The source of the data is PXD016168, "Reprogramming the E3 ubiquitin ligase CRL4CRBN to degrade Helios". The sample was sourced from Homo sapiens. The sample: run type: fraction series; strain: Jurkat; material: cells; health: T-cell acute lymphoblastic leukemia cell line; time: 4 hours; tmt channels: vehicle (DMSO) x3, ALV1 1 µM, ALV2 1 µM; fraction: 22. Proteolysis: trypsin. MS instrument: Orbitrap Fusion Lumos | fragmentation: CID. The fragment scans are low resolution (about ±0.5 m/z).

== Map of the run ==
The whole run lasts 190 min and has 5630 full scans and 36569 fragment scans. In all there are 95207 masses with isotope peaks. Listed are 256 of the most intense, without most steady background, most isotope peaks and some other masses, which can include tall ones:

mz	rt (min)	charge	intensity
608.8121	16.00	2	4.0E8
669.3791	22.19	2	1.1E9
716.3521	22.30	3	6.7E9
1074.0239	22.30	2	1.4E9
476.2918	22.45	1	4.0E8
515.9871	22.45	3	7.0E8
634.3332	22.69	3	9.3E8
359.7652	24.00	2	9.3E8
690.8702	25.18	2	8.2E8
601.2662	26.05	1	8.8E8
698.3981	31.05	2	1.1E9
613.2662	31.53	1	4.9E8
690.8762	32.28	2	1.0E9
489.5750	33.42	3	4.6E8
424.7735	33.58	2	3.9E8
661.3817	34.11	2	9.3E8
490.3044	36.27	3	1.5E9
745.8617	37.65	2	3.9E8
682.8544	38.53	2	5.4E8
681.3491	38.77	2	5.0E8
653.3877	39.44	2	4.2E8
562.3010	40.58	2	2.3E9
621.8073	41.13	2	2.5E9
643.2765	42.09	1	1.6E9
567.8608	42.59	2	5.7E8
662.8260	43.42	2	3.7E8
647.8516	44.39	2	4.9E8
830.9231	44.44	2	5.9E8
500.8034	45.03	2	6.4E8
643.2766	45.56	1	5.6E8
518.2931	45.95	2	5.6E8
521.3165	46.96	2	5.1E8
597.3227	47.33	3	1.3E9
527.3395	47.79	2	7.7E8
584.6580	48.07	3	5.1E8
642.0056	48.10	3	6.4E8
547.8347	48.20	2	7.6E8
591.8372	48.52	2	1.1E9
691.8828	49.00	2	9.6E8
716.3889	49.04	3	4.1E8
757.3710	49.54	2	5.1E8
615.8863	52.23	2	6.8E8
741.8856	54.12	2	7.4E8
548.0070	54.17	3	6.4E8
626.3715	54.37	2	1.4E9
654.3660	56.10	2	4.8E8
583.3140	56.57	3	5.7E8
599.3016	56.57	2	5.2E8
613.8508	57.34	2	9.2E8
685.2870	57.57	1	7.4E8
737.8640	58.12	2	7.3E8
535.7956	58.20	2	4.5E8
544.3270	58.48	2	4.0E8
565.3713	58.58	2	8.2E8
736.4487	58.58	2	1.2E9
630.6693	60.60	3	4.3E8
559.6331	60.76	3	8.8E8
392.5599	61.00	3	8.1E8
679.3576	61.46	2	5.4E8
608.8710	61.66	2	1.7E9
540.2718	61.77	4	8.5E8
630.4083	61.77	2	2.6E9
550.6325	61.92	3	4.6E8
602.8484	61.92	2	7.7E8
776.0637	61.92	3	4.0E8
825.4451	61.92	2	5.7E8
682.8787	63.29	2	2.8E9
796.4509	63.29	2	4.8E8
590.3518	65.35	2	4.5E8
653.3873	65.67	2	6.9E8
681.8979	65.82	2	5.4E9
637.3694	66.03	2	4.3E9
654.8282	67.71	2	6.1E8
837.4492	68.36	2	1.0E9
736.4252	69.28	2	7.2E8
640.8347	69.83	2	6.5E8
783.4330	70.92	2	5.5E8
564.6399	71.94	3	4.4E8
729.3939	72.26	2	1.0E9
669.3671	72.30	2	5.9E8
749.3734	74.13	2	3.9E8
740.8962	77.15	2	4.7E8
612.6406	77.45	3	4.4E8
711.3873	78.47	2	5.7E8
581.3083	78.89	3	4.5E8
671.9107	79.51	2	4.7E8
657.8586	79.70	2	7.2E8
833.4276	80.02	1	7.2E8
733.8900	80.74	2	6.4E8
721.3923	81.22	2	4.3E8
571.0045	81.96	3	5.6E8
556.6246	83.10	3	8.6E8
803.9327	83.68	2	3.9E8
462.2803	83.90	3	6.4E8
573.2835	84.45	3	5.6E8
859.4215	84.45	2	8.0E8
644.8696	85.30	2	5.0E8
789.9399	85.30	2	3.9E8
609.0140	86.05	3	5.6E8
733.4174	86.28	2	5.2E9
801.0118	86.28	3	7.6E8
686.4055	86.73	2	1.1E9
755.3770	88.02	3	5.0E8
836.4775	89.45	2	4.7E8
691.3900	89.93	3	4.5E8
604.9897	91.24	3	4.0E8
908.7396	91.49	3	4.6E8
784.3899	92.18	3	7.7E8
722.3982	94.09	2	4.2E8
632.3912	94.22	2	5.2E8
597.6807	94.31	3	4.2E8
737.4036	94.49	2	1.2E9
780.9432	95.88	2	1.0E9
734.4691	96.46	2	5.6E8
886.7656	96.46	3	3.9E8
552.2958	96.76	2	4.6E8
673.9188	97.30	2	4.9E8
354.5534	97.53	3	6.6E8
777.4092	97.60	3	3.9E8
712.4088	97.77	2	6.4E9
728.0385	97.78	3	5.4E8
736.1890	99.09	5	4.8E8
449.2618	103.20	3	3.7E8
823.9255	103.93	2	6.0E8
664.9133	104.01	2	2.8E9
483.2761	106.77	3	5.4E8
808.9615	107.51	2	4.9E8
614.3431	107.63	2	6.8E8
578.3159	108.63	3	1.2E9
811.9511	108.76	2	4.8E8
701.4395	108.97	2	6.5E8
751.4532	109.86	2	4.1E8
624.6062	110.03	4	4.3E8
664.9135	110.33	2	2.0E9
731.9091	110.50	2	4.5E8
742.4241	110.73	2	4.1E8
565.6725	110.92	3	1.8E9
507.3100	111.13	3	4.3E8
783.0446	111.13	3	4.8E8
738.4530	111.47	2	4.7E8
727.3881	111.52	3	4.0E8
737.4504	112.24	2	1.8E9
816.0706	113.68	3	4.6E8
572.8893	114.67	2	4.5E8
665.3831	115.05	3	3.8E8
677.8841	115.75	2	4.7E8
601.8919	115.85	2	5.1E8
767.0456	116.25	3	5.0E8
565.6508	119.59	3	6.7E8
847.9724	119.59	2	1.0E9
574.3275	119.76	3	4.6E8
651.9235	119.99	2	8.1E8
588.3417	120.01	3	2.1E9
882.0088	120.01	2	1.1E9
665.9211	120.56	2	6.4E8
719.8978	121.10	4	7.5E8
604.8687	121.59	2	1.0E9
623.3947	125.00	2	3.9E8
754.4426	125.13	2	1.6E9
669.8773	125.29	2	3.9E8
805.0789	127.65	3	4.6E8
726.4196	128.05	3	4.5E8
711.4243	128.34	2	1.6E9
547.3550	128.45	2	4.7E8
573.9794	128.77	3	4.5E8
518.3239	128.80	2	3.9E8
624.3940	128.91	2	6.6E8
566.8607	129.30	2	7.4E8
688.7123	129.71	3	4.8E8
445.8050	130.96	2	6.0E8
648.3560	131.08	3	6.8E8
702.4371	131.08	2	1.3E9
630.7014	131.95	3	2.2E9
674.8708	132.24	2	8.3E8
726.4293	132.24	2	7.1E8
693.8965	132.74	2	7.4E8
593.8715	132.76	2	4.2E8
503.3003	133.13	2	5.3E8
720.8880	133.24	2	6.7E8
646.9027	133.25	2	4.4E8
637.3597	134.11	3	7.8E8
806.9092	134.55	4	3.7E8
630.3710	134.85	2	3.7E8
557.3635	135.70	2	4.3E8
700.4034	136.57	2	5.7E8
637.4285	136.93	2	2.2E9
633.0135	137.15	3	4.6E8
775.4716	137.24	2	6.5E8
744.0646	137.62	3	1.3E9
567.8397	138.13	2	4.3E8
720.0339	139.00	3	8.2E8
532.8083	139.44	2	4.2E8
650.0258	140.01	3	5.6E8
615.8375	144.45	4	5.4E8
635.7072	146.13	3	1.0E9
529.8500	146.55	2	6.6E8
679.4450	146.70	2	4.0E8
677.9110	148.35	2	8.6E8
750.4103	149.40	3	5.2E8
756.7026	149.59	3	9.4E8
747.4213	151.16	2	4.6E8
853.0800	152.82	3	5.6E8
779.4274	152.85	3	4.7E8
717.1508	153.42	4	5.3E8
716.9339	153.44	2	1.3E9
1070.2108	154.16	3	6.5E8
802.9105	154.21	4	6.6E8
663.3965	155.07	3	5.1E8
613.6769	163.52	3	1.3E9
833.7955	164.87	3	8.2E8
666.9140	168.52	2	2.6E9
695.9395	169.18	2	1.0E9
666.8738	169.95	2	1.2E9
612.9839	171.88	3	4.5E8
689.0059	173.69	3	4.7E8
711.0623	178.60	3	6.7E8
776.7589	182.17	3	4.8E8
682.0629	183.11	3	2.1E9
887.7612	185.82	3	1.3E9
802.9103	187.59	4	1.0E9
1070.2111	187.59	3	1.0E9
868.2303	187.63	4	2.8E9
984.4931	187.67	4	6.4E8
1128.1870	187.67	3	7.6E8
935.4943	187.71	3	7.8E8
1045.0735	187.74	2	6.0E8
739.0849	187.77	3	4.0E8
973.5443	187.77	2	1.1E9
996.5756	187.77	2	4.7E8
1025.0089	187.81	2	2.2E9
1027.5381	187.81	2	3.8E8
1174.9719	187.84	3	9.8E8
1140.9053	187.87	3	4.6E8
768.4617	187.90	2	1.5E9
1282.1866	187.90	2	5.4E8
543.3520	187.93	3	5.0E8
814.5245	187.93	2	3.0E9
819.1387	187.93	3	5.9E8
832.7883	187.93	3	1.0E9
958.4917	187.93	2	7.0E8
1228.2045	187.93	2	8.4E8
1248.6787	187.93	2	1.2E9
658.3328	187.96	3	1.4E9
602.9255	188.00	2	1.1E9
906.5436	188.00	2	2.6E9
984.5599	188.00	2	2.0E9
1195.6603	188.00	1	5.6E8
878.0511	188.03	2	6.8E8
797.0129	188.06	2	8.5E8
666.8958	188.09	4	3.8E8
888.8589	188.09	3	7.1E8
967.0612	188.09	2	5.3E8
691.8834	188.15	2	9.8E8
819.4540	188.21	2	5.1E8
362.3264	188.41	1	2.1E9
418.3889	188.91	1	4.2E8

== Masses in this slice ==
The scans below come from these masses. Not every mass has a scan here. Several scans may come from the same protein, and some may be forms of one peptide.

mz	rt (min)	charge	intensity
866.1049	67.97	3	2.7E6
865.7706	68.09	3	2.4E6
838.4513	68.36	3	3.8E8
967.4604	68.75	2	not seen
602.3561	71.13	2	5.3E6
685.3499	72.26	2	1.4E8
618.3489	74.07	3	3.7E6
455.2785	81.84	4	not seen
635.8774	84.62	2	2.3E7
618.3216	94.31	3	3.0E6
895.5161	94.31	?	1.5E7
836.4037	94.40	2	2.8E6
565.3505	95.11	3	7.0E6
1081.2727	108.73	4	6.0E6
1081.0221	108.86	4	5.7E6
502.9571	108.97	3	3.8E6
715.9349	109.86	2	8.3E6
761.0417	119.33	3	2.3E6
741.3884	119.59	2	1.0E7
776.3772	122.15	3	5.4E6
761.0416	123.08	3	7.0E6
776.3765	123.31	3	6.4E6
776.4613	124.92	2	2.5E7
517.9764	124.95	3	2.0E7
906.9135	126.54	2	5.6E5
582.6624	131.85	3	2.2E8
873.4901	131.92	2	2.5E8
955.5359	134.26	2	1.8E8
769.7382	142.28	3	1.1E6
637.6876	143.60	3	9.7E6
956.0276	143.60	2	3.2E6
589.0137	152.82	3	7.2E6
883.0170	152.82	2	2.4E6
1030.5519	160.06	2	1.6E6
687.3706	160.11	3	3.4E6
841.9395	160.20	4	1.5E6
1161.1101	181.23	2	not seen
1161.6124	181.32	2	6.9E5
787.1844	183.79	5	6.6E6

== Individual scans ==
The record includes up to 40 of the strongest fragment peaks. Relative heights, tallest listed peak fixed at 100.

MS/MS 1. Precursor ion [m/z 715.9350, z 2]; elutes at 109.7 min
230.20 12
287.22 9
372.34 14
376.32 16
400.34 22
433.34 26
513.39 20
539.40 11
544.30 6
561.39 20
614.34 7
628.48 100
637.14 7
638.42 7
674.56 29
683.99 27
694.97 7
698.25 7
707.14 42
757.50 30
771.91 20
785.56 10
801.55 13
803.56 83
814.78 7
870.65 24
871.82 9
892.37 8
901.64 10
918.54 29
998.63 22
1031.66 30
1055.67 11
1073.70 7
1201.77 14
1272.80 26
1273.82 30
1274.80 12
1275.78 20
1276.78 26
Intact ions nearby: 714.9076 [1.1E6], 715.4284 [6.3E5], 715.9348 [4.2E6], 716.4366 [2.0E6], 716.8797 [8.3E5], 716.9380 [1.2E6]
Peptide: [TMT6plex]-GIIDELQGK[TMT6plex], very high
From: Folliculin (FLCN, Q8NFG4)
Fragment ions:
b(1)	287.22
a(2)	372.34
y(1)	376.32
b(2)	400.34
y(2)	433.34
b(3)	513.39
y(3)-NH3	544.30
y(3)	561.39
b(4)	628.48
y(4)	674.56
precursor-H2O++	707.14
b(5)	757.50
y(5)-H2O	785.56
y(5)	803.56
b(6)	870.65
b(6) isotope	871.82
y(6)	918.54
b(7)	998.63
y(7)	1031.66
b(8)	1055.67

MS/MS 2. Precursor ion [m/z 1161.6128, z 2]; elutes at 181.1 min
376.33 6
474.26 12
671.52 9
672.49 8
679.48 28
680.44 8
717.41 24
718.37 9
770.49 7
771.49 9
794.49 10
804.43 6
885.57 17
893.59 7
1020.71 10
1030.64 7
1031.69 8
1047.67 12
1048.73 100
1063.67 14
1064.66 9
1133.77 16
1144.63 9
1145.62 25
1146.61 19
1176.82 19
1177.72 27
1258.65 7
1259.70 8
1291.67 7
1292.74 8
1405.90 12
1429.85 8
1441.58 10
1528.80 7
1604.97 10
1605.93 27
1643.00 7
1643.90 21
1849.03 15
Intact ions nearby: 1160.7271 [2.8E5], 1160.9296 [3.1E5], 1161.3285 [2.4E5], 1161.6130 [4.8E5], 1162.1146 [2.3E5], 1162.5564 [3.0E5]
Peptide: [TMT6plex]-EN[Deamidated]GADSILDLGLVDSSEK[TMT6plex] at M+1, high
From: E3 ubiquitin-protein ligase UBR5 (UBR5, O95071)
Fragment ions:
y(1)	376.33
b(2)	474.26
y(4)	679.48
y(4) isotope	680.44
b(5)	717.41
b(5) isotope	718.37
y(5)	794.49
b(6)	804.43
y(6)	893.59
b(8)	1030.64
y(8)	1063.67
y(8) isotope	1064.66
b(9)	1145.62
b(9) isotope	1146.61
y(9)	1176.82
b(10)	1258.65
y(10)	1291.67
y(13)	1604.97
b(14)	1643.00

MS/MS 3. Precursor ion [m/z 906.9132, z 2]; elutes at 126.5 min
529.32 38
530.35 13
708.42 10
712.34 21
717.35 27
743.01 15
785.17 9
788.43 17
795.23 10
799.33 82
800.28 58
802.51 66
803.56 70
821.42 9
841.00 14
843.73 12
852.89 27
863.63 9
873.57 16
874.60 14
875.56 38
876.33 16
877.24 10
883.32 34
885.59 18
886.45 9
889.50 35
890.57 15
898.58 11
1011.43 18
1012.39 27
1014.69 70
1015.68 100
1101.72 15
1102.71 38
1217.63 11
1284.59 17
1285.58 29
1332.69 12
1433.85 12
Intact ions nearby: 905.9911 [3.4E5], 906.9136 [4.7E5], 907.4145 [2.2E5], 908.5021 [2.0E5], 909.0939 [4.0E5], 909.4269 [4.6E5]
Peptide: [TMT6plex]-EAVC[Carbamidomethyl]IVLSDDTC[Carbamidomethyl]SD, low
From: Transitional endoplasmic reticulum ATPase (VCP, P55072), if the peptide is right
Fragment ions:
b(3)	529.32
b(3) isotope	530.35
y(6)	712.34
y(7)	799.33
b(5)	802.51
a(6)	873.57
y(9)	1011.43
b(7)	1014.69
b(8)	1101.72
y(11)	1284.59

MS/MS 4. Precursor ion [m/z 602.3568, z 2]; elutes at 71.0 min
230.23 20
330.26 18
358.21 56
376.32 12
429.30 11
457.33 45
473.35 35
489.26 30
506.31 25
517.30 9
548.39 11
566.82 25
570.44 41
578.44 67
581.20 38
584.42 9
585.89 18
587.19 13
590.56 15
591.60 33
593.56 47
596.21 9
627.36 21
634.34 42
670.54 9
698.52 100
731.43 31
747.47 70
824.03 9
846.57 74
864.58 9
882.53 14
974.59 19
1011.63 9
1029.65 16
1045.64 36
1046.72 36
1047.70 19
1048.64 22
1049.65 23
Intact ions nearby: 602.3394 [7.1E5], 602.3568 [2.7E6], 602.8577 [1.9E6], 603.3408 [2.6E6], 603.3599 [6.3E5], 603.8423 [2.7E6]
Peptide: [TMT6plex]-QVLGAPSFR, very high
From: Folliculin (FLCN, Q8NFG4)
Fragment ions:
a(1)	330.26
b(1)	358.21
a(2)	429.30
b(2)	457.33
y(4)-NH3	489.26
y(4)	506.31
b(3)	570.44
precursor-H2O++	593.56
b(4)	627.36
y(6)	634.34
b(5)	698.52
y(7)	747.47
y(8)	846.57
b(7)-H2O	864.58
b(7)	882.53
b(8)-H2O	1011.63
b(8)	1029.65

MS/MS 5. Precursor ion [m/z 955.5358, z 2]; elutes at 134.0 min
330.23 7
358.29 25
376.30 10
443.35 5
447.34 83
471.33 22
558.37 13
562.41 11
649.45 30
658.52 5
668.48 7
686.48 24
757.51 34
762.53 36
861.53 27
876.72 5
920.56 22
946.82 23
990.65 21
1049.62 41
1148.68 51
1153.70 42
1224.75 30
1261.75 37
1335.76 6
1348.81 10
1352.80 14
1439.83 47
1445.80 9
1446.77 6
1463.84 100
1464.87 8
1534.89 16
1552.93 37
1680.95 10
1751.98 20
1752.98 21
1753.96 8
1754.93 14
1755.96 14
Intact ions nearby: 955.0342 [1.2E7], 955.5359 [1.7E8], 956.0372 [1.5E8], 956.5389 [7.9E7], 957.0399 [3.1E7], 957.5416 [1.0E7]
Peptide: [TMT6plex]-QISQAYEVLSDAK[TMT6plex], very high
From: DnaJ homolog subfamily A member 1 (DNAJA1, P31689)
Fragment ions:
a(1)	330.23
b(1)	358.29
y(1)	376.30
a(2)	443.35
y(2)	447.34
b(2)	471.33
b(3)	558.37
y(3)	562.41
y(4)	649.45
a(4)	658.52
b(4)-H2O	668.48
b(4)	686.48
b(5)	757.51
y(5)	762.53
y(6)	861.53
b(6)	920.56
precursor-H2O++	946.82
y(7)	990.65
b(7)	1049.62
b(8)	1148.68
y(8)	1153.70
y(9)	1224.75
b(9)	1261.75
y(10)-NH3	1335.76
b(10)	1348.81
y(10)	1352.80
y(11)	1439.83
b(11)-H2O	1445.80
b(11)	1463.84
b(11) isotope	1464.87
b(12)	1534.89
y(12)	1552.93

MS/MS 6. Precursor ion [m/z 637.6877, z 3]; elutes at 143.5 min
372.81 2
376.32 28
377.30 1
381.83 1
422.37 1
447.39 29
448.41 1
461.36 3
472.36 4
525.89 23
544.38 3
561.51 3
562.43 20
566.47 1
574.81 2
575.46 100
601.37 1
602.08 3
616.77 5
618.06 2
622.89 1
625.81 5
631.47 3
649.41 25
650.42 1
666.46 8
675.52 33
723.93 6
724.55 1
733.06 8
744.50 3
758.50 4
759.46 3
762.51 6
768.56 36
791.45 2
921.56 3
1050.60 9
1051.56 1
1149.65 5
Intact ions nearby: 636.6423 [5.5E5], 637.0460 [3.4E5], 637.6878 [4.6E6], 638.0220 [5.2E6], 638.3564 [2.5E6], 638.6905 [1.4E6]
Compared with scan 5, this peptide measures about 0.98 Da heavier. Recurring here: that scan's y(1), y(2), y(3), y(4) and y(5).
Peptide: [TMT6plex]-Q[Deamidated]ISQAYEVLSDAK[TMT6plex], high; alternatively [TMT6plex]-QISQ[Deamidated]AYEVLSDAK[TMT6plex], very low
The peaks do not settle the modification site.
From: DnaJ homolog subfamily A member 1 (DNAJA1, P31689)
Fragment ions (top candidate):
y(1)	376.32
y(1) isotope	377.30
y(2)	447.39
y(2) isotope	448.41
b(6)++	461.36
b(2)	472.36
b(7)++	525.89
y(3)-H2O	544.38
y(3)	562.43
b(8)++	575.46
y(4)-H2O	631.47
y(4)	649.41
y(4) isotope	650.42
b(10)-H2O++	666.46
b(10)++	675.52
b(11)-H2O++	723.93
b(11)++	733.06
y(5)-H2O	744.50
b(5)	758.50
y(5)	762.51
b(12)++	768.56
b(6)	921.56
b(7)	1050.60
b(7) isotope	1051.56
b(8)	1149.65

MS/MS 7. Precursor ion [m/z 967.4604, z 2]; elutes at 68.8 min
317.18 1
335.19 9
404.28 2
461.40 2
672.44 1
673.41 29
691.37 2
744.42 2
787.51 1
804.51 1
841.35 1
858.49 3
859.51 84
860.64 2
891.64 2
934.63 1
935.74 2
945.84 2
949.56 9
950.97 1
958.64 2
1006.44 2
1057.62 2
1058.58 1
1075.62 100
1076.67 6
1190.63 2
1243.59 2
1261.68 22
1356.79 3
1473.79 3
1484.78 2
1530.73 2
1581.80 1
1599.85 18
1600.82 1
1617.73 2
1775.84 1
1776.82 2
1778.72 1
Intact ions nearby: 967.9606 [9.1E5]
Peptide: [TMT6plex]-SSGPDADPSSLLQDC[Carbamidomethyl]R, very high
From: E3 ubiquitin-protein ligase UBR5 (UBR5, O95071)
Fragment ions:
y(2)	335.19
b(2)	404.28
b(5)	673.41
y(5)	691.37
b(6)	744.42
y(6)	804.51
b(7)	859.51
b(7) isotope	860.64
precursor-H2O++	958.64
y(9)-H2O	1057.62
y(9)	1075.62
y(9) isotope	1076.67
y(11)	1261.68
b(12)	1356.79
y(13)	1473.79
b(13)	1484.78
b(14)-H2O	1581.80
b(14)	1599.85

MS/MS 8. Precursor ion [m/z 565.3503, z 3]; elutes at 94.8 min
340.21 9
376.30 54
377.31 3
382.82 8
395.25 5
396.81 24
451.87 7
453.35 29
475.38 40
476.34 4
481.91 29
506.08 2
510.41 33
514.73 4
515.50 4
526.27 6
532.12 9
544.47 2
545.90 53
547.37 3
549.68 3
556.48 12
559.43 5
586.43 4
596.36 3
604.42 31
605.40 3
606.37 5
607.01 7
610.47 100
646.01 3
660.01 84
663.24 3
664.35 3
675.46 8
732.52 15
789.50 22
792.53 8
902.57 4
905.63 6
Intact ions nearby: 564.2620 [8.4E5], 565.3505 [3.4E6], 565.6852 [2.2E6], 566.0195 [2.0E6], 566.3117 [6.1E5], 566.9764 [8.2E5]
Peptide: [TMT6plex]-HLQAILGGAEVK[TMT6plex], very high
From: DNA excision repair protein ERCC-6 (ERCC6, Q03468)
Fragment ions:
b(4)++	340.21
y(1)	376.30
y(1) isotope	377.31
y(6)++	395.25
b(5)++	396.81
y(7)++	451.87
b(6)++	453.35
y(2)	475.38
y(2) isotope	476.34
b(7)++	481.91
b(8)++	510.41
b(9)++	545.90
y(3)-H2O	586.43
y(3)	604.42
y(3) isotope	605.40
b(10)++	610.47
b(11)++	660.01
y(11)++	664.35
y(4)	675.46
y(5)	732.52
y(6)	789.50
b(5)	792.53
y(7)	902.57
b(6)	905.63

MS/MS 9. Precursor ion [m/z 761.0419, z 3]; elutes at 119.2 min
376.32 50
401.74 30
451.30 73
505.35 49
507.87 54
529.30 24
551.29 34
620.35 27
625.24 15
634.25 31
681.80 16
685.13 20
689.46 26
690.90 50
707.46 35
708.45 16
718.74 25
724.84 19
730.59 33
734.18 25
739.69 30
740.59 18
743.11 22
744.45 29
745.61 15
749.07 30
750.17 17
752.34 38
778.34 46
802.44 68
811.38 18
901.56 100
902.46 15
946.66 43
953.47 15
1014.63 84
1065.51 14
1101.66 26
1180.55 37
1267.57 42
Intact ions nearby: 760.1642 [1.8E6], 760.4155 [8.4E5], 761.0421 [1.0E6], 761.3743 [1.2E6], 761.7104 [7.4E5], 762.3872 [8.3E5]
Peptide: [TMT6plex]-EAVC[Carbamidomethyl]IVLSDD[Dehydrated]TC[Carbamidomethyl]SDEK[TMT6plex], low; alternatively [TMT6plex]-EAVC[Carbamidomethyl]IVLSDDT[Dehydrated]C[Carbamidomethyl]SDEK[TMT6plex], very low; alternatively [TMT6plex]-EAVC[Carbamidomethyl]IVLSD[Dehydrated]DTC[Carbamidomethyl]SDEK[TMT6plex], very low; alternatively [TMT6plex]-EAVC[Carbamidomethyl]IVLSDDTC[Carbamidomethyl]S[Dehydrated]DEK[TMT6plex], very low
The peaks do not settle the modification site.
From: Transitional endoplasmic reticulum ATPase (VCP, P55072)
Fragment ions (top candidate):
y(1)	376.32
y(2)	505.35
b(3)	529.30
b(8)++	551.29
y(3)	620.35
y(9)++	634.25
y(10)-H2O++	681.80
b(4)	689.46
y(10)++	690.90
y(4)	707.46
y(4) isotope	708.45
b(5)	802.44
b(6)	901.56
b(6) isotope	902.46
b(7)	1014.63
y(7)	1065.51
b(8)	1101.66
y(8)	1180.55
y(9)	1267.57

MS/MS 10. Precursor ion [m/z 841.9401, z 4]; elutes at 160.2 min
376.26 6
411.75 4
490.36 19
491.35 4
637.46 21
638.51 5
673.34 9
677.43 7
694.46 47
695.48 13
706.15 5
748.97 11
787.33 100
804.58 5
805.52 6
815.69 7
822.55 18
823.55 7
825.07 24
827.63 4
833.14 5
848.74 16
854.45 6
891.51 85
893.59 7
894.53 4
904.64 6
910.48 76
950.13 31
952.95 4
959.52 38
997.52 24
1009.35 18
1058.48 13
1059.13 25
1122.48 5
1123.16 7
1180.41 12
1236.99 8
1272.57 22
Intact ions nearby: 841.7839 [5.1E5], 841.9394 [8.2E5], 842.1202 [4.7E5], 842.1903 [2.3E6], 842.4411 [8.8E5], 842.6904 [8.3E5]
Peptide: [TMT6plex]-STHVPVGEDQVQHMELVQDLAQGFNK[TMT6plex], high
From: Tryptophan--tRNA ligase, mitochondrial (WARS2, Q9UGM6)
Fragment ions:
y(5)++	411.75
y(2)	490.36
y(2) isotope	491.35
y(3)	637.46
y(3) isotope	638.51
b(16)+++	673.34
y(4)-NH3	677.43
y(4)	694.46
y(4) isotope	695.48
b(18)+++	748.97
b(19)+++	787.33
y(5)-H2O	804.58
y(5)-NH3	805.52
y(5)	822.55
y(5) isotope	823.55
b(20)+++	825.07
b(21)+++	848.74
b(22)+++	891.51
y(6)	893.59
y(6) isotope	894.53
b(23)+++	910.48
b(24)+++	959.52
b(25)+++	997.52
b(16)++	1009.35
b(17)++	1058.48
b(18)++	1122.48
b(19)++	1180.41
b(20)++	1236.99
b(21)++	1272.57

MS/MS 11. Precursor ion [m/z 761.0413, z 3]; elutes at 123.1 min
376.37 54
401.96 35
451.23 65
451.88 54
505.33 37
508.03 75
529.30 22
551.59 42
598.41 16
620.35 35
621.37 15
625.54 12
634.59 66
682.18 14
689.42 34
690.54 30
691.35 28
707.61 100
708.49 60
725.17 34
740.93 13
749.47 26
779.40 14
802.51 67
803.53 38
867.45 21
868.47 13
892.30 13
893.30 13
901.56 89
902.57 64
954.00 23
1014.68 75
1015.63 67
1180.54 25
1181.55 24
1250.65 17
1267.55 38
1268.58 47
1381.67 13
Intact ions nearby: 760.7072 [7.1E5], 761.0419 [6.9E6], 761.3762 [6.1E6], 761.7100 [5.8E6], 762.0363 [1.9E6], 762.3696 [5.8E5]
Peptide: [TMT6plex]-EAVC[Carbamidomethyl]IVLSD[Dehydrated]DTC[Carbamidomethyl]SDEK[TMT6plex], very low; alternatively [TMT6plex]-EAVC[Carbamidomethyl]IVLSDD[Dehydrated]TC[Carbamidomethyl]SDEK[TMT6plex], very low; alternatively [TMT6plex]-EAVC[Carbamidomethyl]IVLSDDT[Dehydrated]C[Carbamidomethyl]SDEK[TMT6plex], very low; alternatively [TMT6plex]-EAVC[Carbamidomethyl]IVLS[Dehydrated]DDTC[Carbamidomethyl]SDEK[TMT6plex], very low
The peaks do not settle the modification site.
From: Transitional endoplasmic reticulum ATPase (VCP, P55072)
Fragment ions (top candidate):
y(1)	376.37
y(2)	505.33
b(3)	529.30
b(8)++	551.59
y(3)	620.35
y(3) isotope	621.37
y(9)-H2O++	625.54
y(9)++	634.59
b(4)	689.42
y(4) or b(11)++	707.61
b(5)	802.51
b(5) isotope	803.53
y(5)	867.45
y(5) isotope	868.47
b(6)	901.56
b(6) isotope	902.57
b(7)	1014.68
y(8)	1180.54
y(9)-NH3	1250.65
y(9)	1267.55

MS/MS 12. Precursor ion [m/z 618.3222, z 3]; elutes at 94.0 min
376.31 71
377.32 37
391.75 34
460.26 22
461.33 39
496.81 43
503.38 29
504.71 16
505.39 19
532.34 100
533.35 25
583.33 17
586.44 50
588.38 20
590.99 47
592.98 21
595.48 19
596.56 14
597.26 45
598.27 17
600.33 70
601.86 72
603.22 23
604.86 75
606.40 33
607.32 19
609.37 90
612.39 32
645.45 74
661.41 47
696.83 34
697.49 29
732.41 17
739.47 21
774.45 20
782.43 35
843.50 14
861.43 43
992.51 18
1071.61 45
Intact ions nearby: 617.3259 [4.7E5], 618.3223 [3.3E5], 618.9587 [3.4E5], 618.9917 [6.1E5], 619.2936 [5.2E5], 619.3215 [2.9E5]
Peptide: [TMT6plex]-DDAGWSPLHIAASAGR, very high
From: 26S proteasome non-ATPase regulatory subunit 10 (PSMD10, O75832)
Fragment ions:
y(8)++	391.75
b(2)	460.26
y(5)	461.33
y(10)++	496.81
a(3)	503.38
y(6)	532.34
y(6) isotope	533.35
b(4)	588.38
b(9)++	604.86
precursor-H2O+++	612.39
y(7)	645.45
b(10)++	661.41
b(11)++	696.83
b(12)++	732.41
b(5)	774.45
y(8)	782.43
b(6)-H2O	843.50
b(6)	861.43
y(10)	992.51
b(8)	1071.61

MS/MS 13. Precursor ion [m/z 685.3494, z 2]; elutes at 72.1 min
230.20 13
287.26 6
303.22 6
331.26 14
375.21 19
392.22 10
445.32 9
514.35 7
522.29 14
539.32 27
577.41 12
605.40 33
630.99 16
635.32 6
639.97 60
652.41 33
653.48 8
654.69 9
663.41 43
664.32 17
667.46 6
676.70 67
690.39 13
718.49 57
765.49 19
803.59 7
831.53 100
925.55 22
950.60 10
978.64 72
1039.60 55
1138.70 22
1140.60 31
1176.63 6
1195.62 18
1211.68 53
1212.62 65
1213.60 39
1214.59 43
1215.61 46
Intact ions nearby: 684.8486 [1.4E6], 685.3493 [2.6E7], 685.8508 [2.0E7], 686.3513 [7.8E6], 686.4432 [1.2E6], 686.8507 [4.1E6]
Peptide: [TMT6plex]-TNC[Carbamidomethyl]ILFC[Carbamidomethyl]GR, very high
From: Serpin B8 (SERPINB8, P50452)
Fragment ions:
a(1)	303.22
b(1)	331.26
y(3)-NH3	375.21
y(3)	392.22
b(2)	445.32
y(4)-NH3	522.29
y(4)	539.32
a(3)	577.41
b(3)	605.40
y(5)-NH3	635.32
y(5)	652.41
y(5) isotope	653.48
precursor-H2O++	676.70
a(4)	690.39
b(4)	718.49
y(6)	765.49
a(5)	803.59
b(5)	831.53
y(7)	925.55
a(6)	950.60
b(6)	978.64
y(8)	1039.60
b(7)	1138.70
b(8)	1195.62

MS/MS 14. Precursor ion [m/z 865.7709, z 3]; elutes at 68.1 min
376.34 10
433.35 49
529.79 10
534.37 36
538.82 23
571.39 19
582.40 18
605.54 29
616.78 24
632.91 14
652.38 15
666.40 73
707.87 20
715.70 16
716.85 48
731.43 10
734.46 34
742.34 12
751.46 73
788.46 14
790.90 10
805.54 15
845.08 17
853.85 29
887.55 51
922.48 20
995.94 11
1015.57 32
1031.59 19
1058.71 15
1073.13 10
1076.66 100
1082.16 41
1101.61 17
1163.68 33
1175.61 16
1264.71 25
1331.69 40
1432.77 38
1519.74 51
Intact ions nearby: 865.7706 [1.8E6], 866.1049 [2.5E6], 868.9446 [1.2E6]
Peptide: [TMT6plex]-QDSDLVQC[Carbamidomethyl]GVTSPSSAEATGK[TMT6plex], very high
From: Chromobox protein homolog 8 (CBX8, Q9HC52)
Fragment ions:
y(1)	376.34
y(2)	433.35
y(3)	534.37
y(9)++	538.82
y(10)++	582.40
y(4)	605.54
y(11)++	632.91
b(10)++	666.40
b(11)-H2O++	707.87
b(11)++	716.85
y(5)	734.46
b(12)-H2O++	751.46
b(5)	788.46
y(14)++	790.90
y(6)	805.54
b(6)	887.55
b(16)-H2O++	922.48
b(17)++	995.94
b(7)	1015.57
b(18)++	1031.59
y(9)-H2O	1058.71
b(19)-H2O++	1073.13
y(9)	1076.66
b(19)++	1082.16
b(20)-H2O++	1101.61
y(10)	1163.68
b(8)	1175.61
y(11)	1264.71
b(10)	1331.69
b(11)	1432.77
b(12)	1519.74

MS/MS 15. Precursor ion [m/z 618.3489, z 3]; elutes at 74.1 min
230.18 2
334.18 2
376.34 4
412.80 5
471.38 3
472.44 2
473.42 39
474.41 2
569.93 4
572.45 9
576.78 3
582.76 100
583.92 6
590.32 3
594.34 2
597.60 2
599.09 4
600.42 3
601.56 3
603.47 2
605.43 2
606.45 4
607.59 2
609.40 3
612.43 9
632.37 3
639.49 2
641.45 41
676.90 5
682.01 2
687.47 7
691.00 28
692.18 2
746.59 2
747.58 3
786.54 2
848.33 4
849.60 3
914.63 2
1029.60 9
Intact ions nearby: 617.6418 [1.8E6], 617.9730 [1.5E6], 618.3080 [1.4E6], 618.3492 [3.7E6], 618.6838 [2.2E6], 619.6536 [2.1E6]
Peptide: [TMT6plex]-IQPAFGADHDVPK[TMT6plex], very high
From: DNA excision repair protein ERCC-6 (ERCC6, Q03468)
Fragment ions:
y(1)	376.34
y(5)++	412.80
b(2)	471.38
y(2)	473.42
y(2) isotope	474.41
y(3)	572.45
precursor-H2O+++	612.43
b(10)-H2O++	632.37
b(4)	639.49
b(10)++	641.45
y(4)	687.47
b(11)++	691.00
b(5)	786.54
b(7)	914.63
b(8)	1029.60

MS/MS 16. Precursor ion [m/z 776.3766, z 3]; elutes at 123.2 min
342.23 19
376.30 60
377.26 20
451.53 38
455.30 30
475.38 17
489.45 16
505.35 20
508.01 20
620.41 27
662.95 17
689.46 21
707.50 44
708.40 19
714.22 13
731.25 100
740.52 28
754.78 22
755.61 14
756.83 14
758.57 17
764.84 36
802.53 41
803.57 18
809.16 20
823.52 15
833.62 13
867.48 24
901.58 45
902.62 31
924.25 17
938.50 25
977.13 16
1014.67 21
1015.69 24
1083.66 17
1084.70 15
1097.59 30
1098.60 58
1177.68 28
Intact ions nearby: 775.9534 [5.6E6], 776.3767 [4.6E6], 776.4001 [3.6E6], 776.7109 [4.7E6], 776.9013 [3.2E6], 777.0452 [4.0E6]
Peptide: [TMT6plex]-EAVC[Carbamidomethyl]IVLS[Formyl]DDTC[Carbamidomethyl]SDEK[TMT6plex], low; alternatively [TMT6plex]-EAVC[Carbamidomethyl]IVLSDDT[Formyl]C[Carbamidomethyl]SDEK[TMT6plex], low
The peaks do not settle the modification site.
From: Transitional endoplasmic reticulum ATPase (VCP, P55072)
Fragment ions (top candidate):
y(1)	376.30
y(1) isotope	377.26
b(6)++	451.53
y(2)	505.35
b(7)++	508.01
y(3)	620.41
b(4)	689.46
y(4)	707.50
y(4) isotope	708.40
y(10)++	714.22
b(11)++	731.25
b(5)	802.53
b(5) isotope	803.57
y(5)	867.48
b(6)	901.58
b(6) isotope	902.62
b(7)	1014.67
y(7)	1083.66

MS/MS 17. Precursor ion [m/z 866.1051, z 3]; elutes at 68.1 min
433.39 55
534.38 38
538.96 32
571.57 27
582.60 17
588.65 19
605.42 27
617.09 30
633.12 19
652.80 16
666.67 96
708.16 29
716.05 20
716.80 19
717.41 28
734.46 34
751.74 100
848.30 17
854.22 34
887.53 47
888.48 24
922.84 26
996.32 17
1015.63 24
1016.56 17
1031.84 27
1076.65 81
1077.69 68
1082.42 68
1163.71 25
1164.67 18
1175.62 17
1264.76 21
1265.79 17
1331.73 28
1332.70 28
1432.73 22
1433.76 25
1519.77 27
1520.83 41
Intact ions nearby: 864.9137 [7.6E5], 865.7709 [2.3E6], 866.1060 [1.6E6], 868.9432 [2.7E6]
Peptide: [TMT6plex]-QDSDLVQC[Carbamidomethyl]GVTSPSSAEATGK[TMT6plex] at M+1, very high
From: Chromobox protein homolog 8 (CBX8, Q9HC52)
Fragment ions:
y(2)	433.39
y(3)	534.38
y(9)++	538.96
y(10)++	582.60
y(4)	605.42
b(9)++	617.09
y(11)++	633.12
b(10)++	666.67
b(11)-H2O++	708.16
y(5)	734.46
b(12)-H2O++	751.74
b(6)	887.53
b(6) isotope	888.48
b(17)++	996.32
b(7)	1015.63
b(7) isotope	1016.56
b(18)++	1031.84
y(9)	1076.65
y(9) isotope	1077.69
b(19)++	1082.42
y(10)	1163.71
y(10) isotope	1164.67
b(8)	1175.62
y(11)	1264.76
y(11) isotope	1265.79
b(10)	1331.73
b(10) isotope	1332.70
b(11)	1432.73
b(12)	1519.77

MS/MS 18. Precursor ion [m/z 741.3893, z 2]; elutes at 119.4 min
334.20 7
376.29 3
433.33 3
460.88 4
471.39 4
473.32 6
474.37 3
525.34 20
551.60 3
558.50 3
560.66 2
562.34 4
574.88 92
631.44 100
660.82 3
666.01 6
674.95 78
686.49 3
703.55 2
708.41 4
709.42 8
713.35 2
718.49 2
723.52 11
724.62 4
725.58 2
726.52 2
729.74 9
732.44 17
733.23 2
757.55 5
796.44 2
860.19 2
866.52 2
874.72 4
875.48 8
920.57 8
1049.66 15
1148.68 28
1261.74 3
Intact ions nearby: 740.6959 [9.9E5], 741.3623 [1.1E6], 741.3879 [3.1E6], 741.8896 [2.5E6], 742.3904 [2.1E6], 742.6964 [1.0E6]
Relative to scan 5, this peptide measures about 428.29 Da lighter. Shared peaks include that scan's b(2), b(3), b(4), b(5), b(6), b(7), b(8) and b(9). Shifted by that mass: scan 5's y(5) to 334.20 (y(3) here), y(6) to 433.33 (y(4) here), y(7) to 562.34 (y(5) here), y(9) to 796.44 (y(7) here).
Peptide: [TMT6plex]-QISQAYEVLSD, very high
From: DnaJ homolog subfamily A member 1 (DNAJA1, P31689)
Fragment ions:
y(3)	334.20
y(4)	433.33
b(2)	471.39
b(3)	558.50
y(5)	562.34
b(4)	686.49
precursor-H2O++	732.44
b(5)	757.55
y(7)	796.44
b(6)	920.57
b(7)	1049.66
b(8)	1148.68
b(9)	1261.74

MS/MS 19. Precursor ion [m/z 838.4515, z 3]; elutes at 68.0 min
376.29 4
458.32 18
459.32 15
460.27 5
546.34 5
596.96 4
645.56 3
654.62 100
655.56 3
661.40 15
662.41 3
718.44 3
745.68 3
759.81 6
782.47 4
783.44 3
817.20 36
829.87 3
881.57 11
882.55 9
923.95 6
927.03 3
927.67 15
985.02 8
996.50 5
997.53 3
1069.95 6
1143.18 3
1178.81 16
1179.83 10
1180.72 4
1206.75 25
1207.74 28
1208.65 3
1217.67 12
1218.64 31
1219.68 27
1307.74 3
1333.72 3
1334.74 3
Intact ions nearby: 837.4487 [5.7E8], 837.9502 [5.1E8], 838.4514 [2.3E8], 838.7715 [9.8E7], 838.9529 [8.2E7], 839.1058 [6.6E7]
Peptide: unassigned

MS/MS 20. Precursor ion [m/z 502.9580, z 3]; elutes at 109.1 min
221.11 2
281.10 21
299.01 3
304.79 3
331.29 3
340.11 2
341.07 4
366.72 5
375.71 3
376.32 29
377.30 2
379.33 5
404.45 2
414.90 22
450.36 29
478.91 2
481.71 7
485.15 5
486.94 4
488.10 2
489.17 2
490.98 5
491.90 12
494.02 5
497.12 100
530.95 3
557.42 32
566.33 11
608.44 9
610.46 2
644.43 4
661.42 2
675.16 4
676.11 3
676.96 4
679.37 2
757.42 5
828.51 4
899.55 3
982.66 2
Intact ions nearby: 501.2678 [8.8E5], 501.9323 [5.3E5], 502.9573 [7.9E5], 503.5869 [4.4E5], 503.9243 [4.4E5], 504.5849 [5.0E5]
Peptide: [TMT6plex]-GDEILAATMK[TMT6plex], very high
From: RING-type E3 ubiquitin-protein ligase PPIL2 (PPIL2, Q13356)
Fragment ions:
y(3)++	304.79
y(5)-H2O++	366.72
y(5)++	375.71
y(1)	376.32
y(1) isotope	377.30
b(5)++	379.33
b(6)++	414.90
b(7)++	450.36
b(8)-H2O++	491.90
precursor-H2O+++	497.12
b(9)-H2O++	557.42
b(9)++	566.33
y(3)	608.44
b(4)	644.43
y(4)-H2O	661.42
y(4)	679.37
b(5)	757.42
b(6)	828.51
b(7)	899.55

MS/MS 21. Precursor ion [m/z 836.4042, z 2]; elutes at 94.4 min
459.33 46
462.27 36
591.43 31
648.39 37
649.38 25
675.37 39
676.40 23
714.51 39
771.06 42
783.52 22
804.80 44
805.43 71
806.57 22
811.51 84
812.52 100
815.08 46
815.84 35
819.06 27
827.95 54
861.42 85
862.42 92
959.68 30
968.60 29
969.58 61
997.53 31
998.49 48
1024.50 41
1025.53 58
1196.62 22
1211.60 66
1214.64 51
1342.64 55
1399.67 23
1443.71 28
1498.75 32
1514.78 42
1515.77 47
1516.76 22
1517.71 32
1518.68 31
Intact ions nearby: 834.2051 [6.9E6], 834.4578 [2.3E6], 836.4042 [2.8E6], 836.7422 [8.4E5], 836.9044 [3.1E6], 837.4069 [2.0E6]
Peptide: [TMT6plex]-TM[Oxidation]WFGESEANVR, low
From: Transitional endoplasmic reticulum ATPase (VCP, P55072), if the peptide is right
Fragment ions:
y(4)	459.33
y(6)	675.37
a(4)	783.52
b(4)	811.51
y(8)	861.42
b(6)	997.53

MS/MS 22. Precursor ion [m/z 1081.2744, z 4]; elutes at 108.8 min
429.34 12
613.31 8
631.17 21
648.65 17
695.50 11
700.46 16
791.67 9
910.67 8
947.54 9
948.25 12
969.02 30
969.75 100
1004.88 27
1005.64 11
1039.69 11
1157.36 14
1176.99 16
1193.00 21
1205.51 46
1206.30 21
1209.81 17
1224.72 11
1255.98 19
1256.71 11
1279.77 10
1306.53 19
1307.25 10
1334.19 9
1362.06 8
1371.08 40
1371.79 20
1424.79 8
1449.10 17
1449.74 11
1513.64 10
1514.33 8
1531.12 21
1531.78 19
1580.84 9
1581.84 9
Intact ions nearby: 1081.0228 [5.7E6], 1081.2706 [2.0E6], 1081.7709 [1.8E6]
Peptide: [TMT6plex]-AQPSSPLEGQAEGVETTGSQEAPGGGHSPSPPDQQPIYFR at M+2, moderate; alternatively [TMT6plex]-AQPSSPLEGQAEGVETTGSQ[Deamidated]EAPGGGHSPSPPDQQPIYFR at M+1, very low
The extra dalton could be deamidation or an isotope peak.
From: Autophagy-related protein 2 homolog A (ATG2A, Q2TAZ0)
Fragment ions (top candidate):
b(2)	429.34
y(10)++	631.17
b(11)++	648.65
y(5)	695.50
b(5)	700.46
b(7)	910.67
y(27)+++ or b(17)-H2O++	947.54
y(18)++	969.02
b(8)	1039.69
b(21)++	1157.36
y(22)++	1176.99
b(22)++	1193.00
y(23)++	1205.51
b(10)	1224.72
y(24)++	1255.98
y(25)++	1306.53
y(26)++	1371.08
b(12)	1424.79
y(28)++	1449.10
y(29)++	1513.64
b(30)++	1531.12
y(13)	1531.78
b(14)	1580.84
b(14) isotope	1581.84

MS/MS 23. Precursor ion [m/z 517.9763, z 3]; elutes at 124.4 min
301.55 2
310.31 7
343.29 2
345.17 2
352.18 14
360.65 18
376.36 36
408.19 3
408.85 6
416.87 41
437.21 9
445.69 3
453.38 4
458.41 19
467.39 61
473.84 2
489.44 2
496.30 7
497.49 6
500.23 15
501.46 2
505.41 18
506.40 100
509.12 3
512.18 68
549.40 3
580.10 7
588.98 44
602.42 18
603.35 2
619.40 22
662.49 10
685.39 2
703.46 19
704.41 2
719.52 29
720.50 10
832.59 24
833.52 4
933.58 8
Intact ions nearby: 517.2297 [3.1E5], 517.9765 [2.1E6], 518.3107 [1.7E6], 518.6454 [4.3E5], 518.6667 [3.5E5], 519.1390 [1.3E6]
Peptide: [TMT6plex]-ATFLGLTNEK[TMT6plex], very high
From: E3 ubiquitin-protein ligase UBR5 (UBR5, O95071)
Fragment ions:
y(3)++	310.31
b(5)++ or y(4)++	360.65
y(1)	376.36
b(6)++	416.87
b(7)-H2O++	458.41
b(7)++	467.39
y(2)	505.41
precursor-H2O+++	512.18
b(3)	549.40
b(9)++	588.98
y(3)-NH3	602.42
y(3)-NH3 isotope	603.35
y(3)	619.40
b(4)	662.49
y(4)-NH3	703.46
y(4)-NH3 isotope	704.41
b(5)	719.52
y(4)	720.50
b(6)	832.59
b(7)	933.58

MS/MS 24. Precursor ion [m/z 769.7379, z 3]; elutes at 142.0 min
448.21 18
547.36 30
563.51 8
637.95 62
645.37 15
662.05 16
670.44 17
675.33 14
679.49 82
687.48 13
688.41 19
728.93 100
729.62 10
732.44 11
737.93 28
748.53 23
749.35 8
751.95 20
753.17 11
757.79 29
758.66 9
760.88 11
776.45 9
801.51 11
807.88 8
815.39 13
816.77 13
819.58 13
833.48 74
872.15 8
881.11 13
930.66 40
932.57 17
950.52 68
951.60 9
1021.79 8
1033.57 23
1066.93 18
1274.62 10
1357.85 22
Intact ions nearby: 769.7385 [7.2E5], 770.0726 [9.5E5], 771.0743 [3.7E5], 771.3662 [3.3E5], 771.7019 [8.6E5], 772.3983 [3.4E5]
Peptide: [TMT6plex]-SSAGISSMPNITVGTQVC[Carbamidomethyl]LR, very high
From: E3 ubiquitin-protein ligase UBR5 (UBR5, O95071)
Fragment ions:
y(3)	448.21
y(4)	547.36
b(11)++	637.95
b(5)	645.37
y(12)-H2O++	670.44
y(5)	675.33
y(12)++	679.49
b(12)++	688.41
b(13)-H2O++	728.93
b(6)	732.44
b(13)++	737.93
y(6)	776.45
b(7)-H2O	801.51
y(7)-H2O	815.39
b(7)	819.58
y(7)	833.48
b(16)-H2O++	872.15
b(16)++	881.11
b(17)++	930.66
y(8)	932.57
b(8)	950.52
b(8) isotope	951.60
y(9)	1033.57
b(11)	1274.62
y(12)	1357.85

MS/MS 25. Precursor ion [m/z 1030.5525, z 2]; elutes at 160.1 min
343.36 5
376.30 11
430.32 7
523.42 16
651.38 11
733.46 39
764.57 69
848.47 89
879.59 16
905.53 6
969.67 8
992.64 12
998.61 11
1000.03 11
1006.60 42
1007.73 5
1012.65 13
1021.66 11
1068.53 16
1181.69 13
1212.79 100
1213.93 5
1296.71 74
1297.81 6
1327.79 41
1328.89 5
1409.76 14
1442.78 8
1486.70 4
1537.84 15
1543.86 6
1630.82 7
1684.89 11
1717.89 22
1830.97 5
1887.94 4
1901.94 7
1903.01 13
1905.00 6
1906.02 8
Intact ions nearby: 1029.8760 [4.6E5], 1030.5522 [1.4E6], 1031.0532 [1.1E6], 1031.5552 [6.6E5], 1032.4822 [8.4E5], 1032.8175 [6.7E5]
Peptide: [TMT6plex]-LSSTDDGYIDLQFK[TMT6plex], very high
From: Transmembrane protein 230 (TMEM230, Q96A57)
Fragment ions:
b(1)	343.36
y(1)	376.30
b(2)	430.32
y(2)	523.42
y(3)	651.38
b(5)	733.46
y(4)	764.57
b(6)	848.47
y(5)	879.59
b(7)	905.53
y(6)	992.64
precursor-H2O++	1021.66
b(8)	1068.53
b(9)	1181.69
y(8)	1212.79
y(8) isotope	1213.93
b(10)	1296.71
b(10) isotope	1297.81
y(9)	1327.79
y(9) isotope	1328.89
b(11)	1409.76
y(10)	1442.78
b(12)	1537.84
y(11)	1543.86
y(12)	1630.82
b(13)	1684.89
y(13)	1717.89

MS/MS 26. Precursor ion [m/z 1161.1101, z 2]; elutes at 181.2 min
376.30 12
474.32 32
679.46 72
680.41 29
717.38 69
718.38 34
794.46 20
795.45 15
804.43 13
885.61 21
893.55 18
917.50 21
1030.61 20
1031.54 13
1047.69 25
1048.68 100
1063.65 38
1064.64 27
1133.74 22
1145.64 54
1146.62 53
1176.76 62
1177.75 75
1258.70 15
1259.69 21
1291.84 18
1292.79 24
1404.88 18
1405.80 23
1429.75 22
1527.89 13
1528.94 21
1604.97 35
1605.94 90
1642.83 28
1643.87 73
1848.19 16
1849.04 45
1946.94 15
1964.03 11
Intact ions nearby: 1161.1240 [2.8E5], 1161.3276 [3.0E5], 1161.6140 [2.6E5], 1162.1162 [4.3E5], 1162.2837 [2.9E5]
Peptide: [TMT6plex]-EN[Deamidated]GADSILDLGLVDSSEK[TMT6plex], high
From: E3 ubiquitin-protein ligase UBR5 (UBR5, O95071)
Fragment ions:
y(1)	376.30
b(2)	474.32
y(4)	679.46
y(4) isotope	680.41
b(5)	717.38
b(5) isotope	718.38
y(5)	794.46
b(6)	804.43
y(6)	893.55
b(7)	917.50
b(8)	1030.61
b(8) isotope	1031.54
y(8)	1063.65
y(8) isotope	1064.64
b(9)	1145.64
y(9)	1176.76
b(10)	1258.70
y(10)	1291.84
y(11)	1404.88
b(13)	1527.89
y(13)	1604.97
b(14)	1642.83
y(16)	1848.19

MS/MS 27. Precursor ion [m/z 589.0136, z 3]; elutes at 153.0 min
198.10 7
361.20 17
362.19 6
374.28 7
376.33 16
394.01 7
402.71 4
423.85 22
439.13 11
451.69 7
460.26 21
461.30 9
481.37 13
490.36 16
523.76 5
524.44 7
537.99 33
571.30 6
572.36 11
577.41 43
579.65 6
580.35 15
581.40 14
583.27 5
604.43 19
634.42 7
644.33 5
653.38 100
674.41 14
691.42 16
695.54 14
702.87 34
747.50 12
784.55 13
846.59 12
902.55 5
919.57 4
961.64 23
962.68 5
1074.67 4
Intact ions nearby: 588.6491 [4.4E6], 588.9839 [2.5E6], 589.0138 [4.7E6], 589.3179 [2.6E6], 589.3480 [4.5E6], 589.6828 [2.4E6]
Peptide: [TMT6plex]-YLQLVDLSNNK[TMT6plex], very high
From: Slit homolog 1 protein (SLIT1, O75093)
Fragment ions:
b(4)++	374.28
y(1)	376.33
y(5)-H2O++	394.01
y(5)++	402.71
b(5)++	423.85
y(6)++	460.26
b(6)++	481.37
y(2)	490.36
b(7)++	537.99
b(8)-H2O++	572.36
precursor-H2O+++	583.27
y(3)	604.43
b(3)	634.42
y(4)-NH3	674.41
y(4)	691.42
b(10)++	695.54
b(4)	747.50
b(5)	846.59
y(6)-NH3	902.55
y(6)	919.57
b(6)	961.64
b(6) isotope	962.68
b(7)	1074.67

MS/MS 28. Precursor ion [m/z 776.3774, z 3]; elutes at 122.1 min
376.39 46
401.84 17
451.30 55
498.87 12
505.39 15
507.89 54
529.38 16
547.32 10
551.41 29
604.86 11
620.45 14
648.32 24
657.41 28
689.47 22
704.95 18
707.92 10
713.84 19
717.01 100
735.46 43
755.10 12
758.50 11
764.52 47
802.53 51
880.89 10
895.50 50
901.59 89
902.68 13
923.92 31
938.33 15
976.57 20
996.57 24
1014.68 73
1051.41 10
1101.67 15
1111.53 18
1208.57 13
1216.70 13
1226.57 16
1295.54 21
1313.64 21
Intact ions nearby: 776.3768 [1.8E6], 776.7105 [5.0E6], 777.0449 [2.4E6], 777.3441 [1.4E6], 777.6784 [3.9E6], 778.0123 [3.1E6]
Peptide: [TMT6plex]-EAVC[Carbamidomethyl]IVLSDDTC[Carbamidomethyl]S[Formyl]DEK[TMT6plex], high
From: Transitional endoplasmic reticulum ATPase (VCP, P55072)
Fragment ions:
y(1)	376.39
b(5)++	401.84
b(6)++	451.30
y(6)++	498.87
y(2)	505.39
b(7)++	507.89
b(3)	529.38
b(8)++	551.41
y(8)-H2O++	604.86
y(3)	620.45
y(9)-H2O++	648.32
y(9)++ or b(10)-H2O++	657.41
b(4)	689.47
y(10)-H2O++	704.95
b(11)-H2O++	707.92
y(10)++	713.84
b(11)++	717.01
y(4)	735.46
b(5)	802.53
y(5)	895.50
b(6)	901.59
b(6) isotope	902.68
y(6)	996.57
b(7)	1014.68
b(8)	1101.67
y(7)	1111.53
y(8)-H2O	1208.57
b(9)	1216.70
y(8)	1226.57
y(9)	1313.64

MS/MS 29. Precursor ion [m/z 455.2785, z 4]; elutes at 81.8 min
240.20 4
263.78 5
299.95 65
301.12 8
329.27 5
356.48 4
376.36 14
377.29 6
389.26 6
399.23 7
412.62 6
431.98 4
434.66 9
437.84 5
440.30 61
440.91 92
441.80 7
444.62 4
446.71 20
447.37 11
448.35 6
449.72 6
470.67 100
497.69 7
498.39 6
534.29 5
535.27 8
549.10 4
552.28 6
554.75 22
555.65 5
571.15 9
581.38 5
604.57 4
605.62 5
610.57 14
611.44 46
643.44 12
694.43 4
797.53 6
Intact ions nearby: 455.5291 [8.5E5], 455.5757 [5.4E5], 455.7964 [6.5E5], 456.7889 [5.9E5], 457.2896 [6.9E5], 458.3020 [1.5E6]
Peptide: [TMT6plex]-RPDIIDPAILRPGR, high; alternatively [TMT6plex]-RPDILDPALLRPGR, very low
Leucine and isoleucine cannot be told apart here.
From: Transitional endoplasmic reticulum ATPase (VCP, P55072) (or a close relative)
Fragment ions (top candidate):
b(3)++ or y(5)++	299.95
y(3)	329.27
y(8)++	440.30
b(6)++	470.67
y(10)++ or b(8)++	554.75
b(9)++ or y(11)++	610.57

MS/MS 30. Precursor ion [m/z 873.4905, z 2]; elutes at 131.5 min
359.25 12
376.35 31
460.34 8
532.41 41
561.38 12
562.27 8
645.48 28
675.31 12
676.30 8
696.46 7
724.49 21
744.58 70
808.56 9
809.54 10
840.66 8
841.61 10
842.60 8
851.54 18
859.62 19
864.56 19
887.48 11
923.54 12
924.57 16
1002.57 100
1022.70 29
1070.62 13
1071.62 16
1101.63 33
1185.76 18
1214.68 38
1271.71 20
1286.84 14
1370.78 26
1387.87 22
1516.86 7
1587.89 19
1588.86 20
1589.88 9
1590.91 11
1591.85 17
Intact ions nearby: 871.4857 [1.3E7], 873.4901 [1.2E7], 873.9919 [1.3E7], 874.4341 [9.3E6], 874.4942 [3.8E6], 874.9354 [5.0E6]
Peptide: [TMT6plex]-ETTYYDVLGVK[TMT6plex], very high
From: DnaJ homolog subfamily A member 1 (DNAJA1, P31689)
Fragment ions:
b(1)	359.25
y(1)	376.35
b(2)	460.34
y(3)	532.41
b(3)	561.38
y(4)	645.48
a(4)	696.46
b(4)	724.49
y(5)	744.58
y(6)-H2O	841.61
y(6)	859.62
precursor-H2O++	864.56
b(5)	887.48
b(6)	1002.57
y(7)	1022.70
b(7)	1101.63
y(8)	1185.76
b(8)	1214.68
b(9)	1271.71
y(9)	1286.84
b(10)	1370.78
y(10)	1387.87

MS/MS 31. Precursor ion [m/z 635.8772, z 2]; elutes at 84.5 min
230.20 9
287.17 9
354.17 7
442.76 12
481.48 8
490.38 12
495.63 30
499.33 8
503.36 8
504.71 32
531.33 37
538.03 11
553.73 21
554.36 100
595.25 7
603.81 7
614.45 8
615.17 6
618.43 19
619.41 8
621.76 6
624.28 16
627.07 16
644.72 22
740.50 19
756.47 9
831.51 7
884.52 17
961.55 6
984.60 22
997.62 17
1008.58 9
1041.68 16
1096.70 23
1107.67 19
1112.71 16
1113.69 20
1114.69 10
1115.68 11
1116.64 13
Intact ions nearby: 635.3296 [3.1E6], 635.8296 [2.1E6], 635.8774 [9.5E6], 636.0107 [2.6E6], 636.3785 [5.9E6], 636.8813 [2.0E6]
Peptide: [TMT6plex]-GPFPQQLVR, very high
From: Cadherin-4 (CDH4, P55283)
Fragment ions:
b(1)	287.17
a(3)	503.36
b(3)	531.33
precursor-H2O++	627.07
y(6)	740.50
b(5)	756.47
b(6)	884.52
y(8)	984.60
b(7)	997.62
b(8)	1096.70

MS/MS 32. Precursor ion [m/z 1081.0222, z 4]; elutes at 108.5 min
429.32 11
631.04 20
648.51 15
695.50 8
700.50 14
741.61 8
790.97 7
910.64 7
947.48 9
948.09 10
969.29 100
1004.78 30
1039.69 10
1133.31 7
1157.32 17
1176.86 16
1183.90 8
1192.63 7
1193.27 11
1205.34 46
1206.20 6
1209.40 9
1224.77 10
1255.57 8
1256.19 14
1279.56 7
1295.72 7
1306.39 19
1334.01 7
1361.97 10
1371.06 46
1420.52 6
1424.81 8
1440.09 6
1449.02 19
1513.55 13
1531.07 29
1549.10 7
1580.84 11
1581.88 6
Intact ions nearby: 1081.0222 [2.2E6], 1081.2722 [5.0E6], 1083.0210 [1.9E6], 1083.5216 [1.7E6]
Peptide: [TMT6plex]-AQPSSPLEGQAEGVETTGSQEAPGGGHSPSPPDQQPIYFR at M+1, high
From: Autophagy-related protein 2 homolog A (ATG2A, Q2TAZ0)
Fragment ions:
b(2)	429.32
y(10)++	631.04
b(11)++	648.51
y(5)	695.50
b(5)	700.50
b(13)++	741.61
b(14)++	790.97
b(7)	910.64
y(27)+++	947.48
y(18)++	969.29
y(19)++	1004.78
b(8)	1039.69
y(21)++	1133.31
b(21)++	1157.32
y(22)++	1176.86
b(22)-H2O++	1183.90
b(22)++	1192.63
y(23)++	1205.34
b(10)	1224.77
y(24)++	1255.57
b(11)	1295.72
y(25)++	1306.39
y(26)-H2O++	1361.97
y(26)++	1371.06
y(27)++	1420.52
b(12)	1424.81
y(28)++	1449.02
y(29)++	1513.55
b(30)++	1531.07
y(30)++	1549.10
b(14)	1580.84
b(14) isotope	1581.88

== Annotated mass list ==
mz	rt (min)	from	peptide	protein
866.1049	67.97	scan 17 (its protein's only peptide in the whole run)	[TMT6plex]-QDSDLVQC[Carbamidomethyl]GVTSPSSAEATGK[TMT6plex] at M+1	CBX8 (rests on one peptide)
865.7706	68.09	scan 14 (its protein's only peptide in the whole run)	[TMT6plex]-QDSDLVQC[Carbamidomethyl]GVTSPSSAEATGK[TMT6plex]	CBX8 (rests on one peptide)
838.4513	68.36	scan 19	no label	-
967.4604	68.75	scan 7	[TMT6plex]-SSGPDADPSSLLQDC[Carbamidomethyl]R	UBR5
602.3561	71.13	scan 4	[TMT6plex]-QVLGAPSFR	FLCN
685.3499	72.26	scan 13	[TMT6plex]-TNC[Carbamidomethyl]ILFC[Carbamidomethyl]GR	SERPINB8
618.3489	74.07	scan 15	[TMT6plex]-IQPAFGADHDVPK[TMT6plex]	ERCC6
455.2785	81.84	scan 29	[TMT6plex]-RPDIIDPAILRPGR	VCP (or a close relative)
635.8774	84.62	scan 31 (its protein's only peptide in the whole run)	[TMT6plex]-GPFPQQLVR	CDH4 (rests on one peptide)
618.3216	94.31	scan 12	[TMT6plex]-DDAGWSPLHIAASAGR	PSMD10
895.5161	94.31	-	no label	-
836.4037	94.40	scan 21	[TMT6plex]-TM[Oxidation]WFGESEANVR (uncertain)	VCP, if the peptide is right
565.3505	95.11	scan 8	[TMT6plex]-HLQAILGGAEVK[TMT6plex]	ERCC6
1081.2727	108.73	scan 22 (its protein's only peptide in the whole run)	[TMT6plex]-AQPSSPLEGQAEGVETTGSQEAPGGGHSPSPPDQQPIYFR at M+2 (uncertain)	ATG2A (rests on one peptide)
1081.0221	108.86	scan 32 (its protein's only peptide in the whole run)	[TMT6plex]-AQPSSPLEGQAEGVETTGSQEAPGGGHSPSPPDQQPIYFR at M+1	ATG2A (rests on one peptide)
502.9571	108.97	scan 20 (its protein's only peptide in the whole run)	[TMT6plex]-GDEILAATMK[TMT6plex]	PPIL2 (rests on one peptide)
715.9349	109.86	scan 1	[TMT6plex]-GIIDELQGK[TMT6plex]	FLCN
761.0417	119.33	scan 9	[TMT6plex]-EAVC[Carbamidomethyl]IVLSDD[Dehydrated]TC[Carbamidomethyl]SDEK[TMT6plex] (site uncertain)	VCP
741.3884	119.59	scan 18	[TMT6plex]-QISQAYEVLSD	DNAJA1
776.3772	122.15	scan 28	[TMT6plex]-EAVC[Carbamidomethyl]IVLSDDTC[Carbamidomethyl]S[Formyl]DEK[TMT6plex]	VCP
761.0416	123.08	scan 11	[TMT6plex]-EAVC[Carbamidomethyl]IVLSD[Dehydrated]DTC[Carbamidomethyl]SDEK[TMT6plex] (site uncertain)	VCP
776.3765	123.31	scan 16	[TMT6plex]-EAVC[Carbamidomethyl]IVLS[Formyl]DDTC[Carbamidomethyl]SDEK[TMT6plex] (site uncertain)	VCP
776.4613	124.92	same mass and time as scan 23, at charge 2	[TMT6plex]-ATFLGLTNEK[TMT6plex]	UBR5
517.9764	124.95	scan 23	[TMT6plex]-ATFLGLTNEK[TMT6plex]	UBR5
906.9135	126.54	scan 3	[TMT6plex]-EAVC[Carbamidomethyl]IVLSDDTC[Carbamidomethyl]SD (uncertain)	VCP, if the peptide is right
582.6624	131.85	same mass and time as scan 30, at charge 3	[TMT6plex]-ETTYYDVLGVK[TMT6plex]	DNAJA1
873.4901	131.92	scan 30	[TMT6plex]-ETTYYDVLGVK[TMT6plex]	DNAJA1
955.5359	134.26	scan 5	[TMT6plex]-QISQAYEVLSDAK[TMT6plex]	DNAJA1
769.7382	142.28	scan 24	[TMT6plex]-SSAGISSMPNITVGTQVC[Carbamidomethyl]LR	UBR5
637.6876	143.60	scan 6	[TMT6plex]-Q[Deamidated]ISQAYEVLSDAK[TMT6plex] (site uncertain)	DNAJA1
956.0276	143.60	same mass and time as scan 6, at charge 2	[TMT6plex]-Q[Deamidated]ISQAYEVLSDAK[TMT6plex] (site uncertain)	DNAJA1
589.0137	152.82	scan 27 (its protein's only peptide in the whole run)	[TMT6plex]-YLQLVDLSNNK[TMT6plex]	SLIT1 (rests on one peptide)
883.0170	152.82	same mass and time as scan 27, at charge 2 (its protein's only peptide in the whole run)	[TMT6plex]-YLQLVDLSNNK[TMT6plex]	SLIT1 (rests on one peptide)
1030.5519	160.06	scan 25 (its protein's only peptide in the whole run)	[TMT6plex]-LSSTDDGYIDLQFK[TMT6plex]	TMEM230 (rests on one peptide)
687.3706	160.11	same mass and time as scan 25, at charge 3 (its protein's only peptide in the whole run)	[TMT6plex]-LSSTDDGYIDLQFK[TMT6plex]	TMEM230 (rests on one peptide)
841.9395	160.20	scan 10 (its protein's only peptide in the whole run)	[TMT6plex]-STHVPVGEDQVQHMELVQDLAQGFNK[TMT6plex]	WARS2 (rests on one peptide)
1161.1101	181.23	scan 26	[TMT6plex]-EN[Deamidated]GADSILDLGLVDSSEK[TMT6plex]	UBR5
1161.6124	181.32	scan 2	[TMT6plex]-EN[Deamidated]GADSILDLGLVDSSEK[TMT6plex] at M+1	UBR5
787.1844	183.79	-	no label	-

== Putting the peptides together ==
- Scans 1 and 4: 2 peptides of Folliculin (FLCN, Q8NFG4). These scans cover residues 195-203 and 354-362 of its 579 residues.
- Scans 2, 7, 23, 24 and 26: 4 peptides of E3 ubiquitin-protein ligase UBR5 (UBR5, O95071). These scans cover residues 414-423, 518-537, 694-709 and 2455-2472 of its 2799 residues.
- Scans 5, 6, 18 and 30: 3 peptides of DnaJ homolog subfamily A member 1 (DNAJA1, P31689). These scans cover residues 4-14 and 47-59 of its 397 residues.
- Scans 8 and 15: 2 peptides of DNA excision repair protein ERCC-6 (ERCC6, Q03468). These scans cover residues 194-205 and 1040-1052 of its 1493 residues.
- Scans 9, 11, 16, 28 and 29: 2 peptides of Transitional endoplasmic reticulum ATPase (VCP, P55072). These scans cover residues 66-81 and 625-638 of its 806 residues. 1 of the peptides could also come from a close relative. Scans 3 and 21 may belong here too.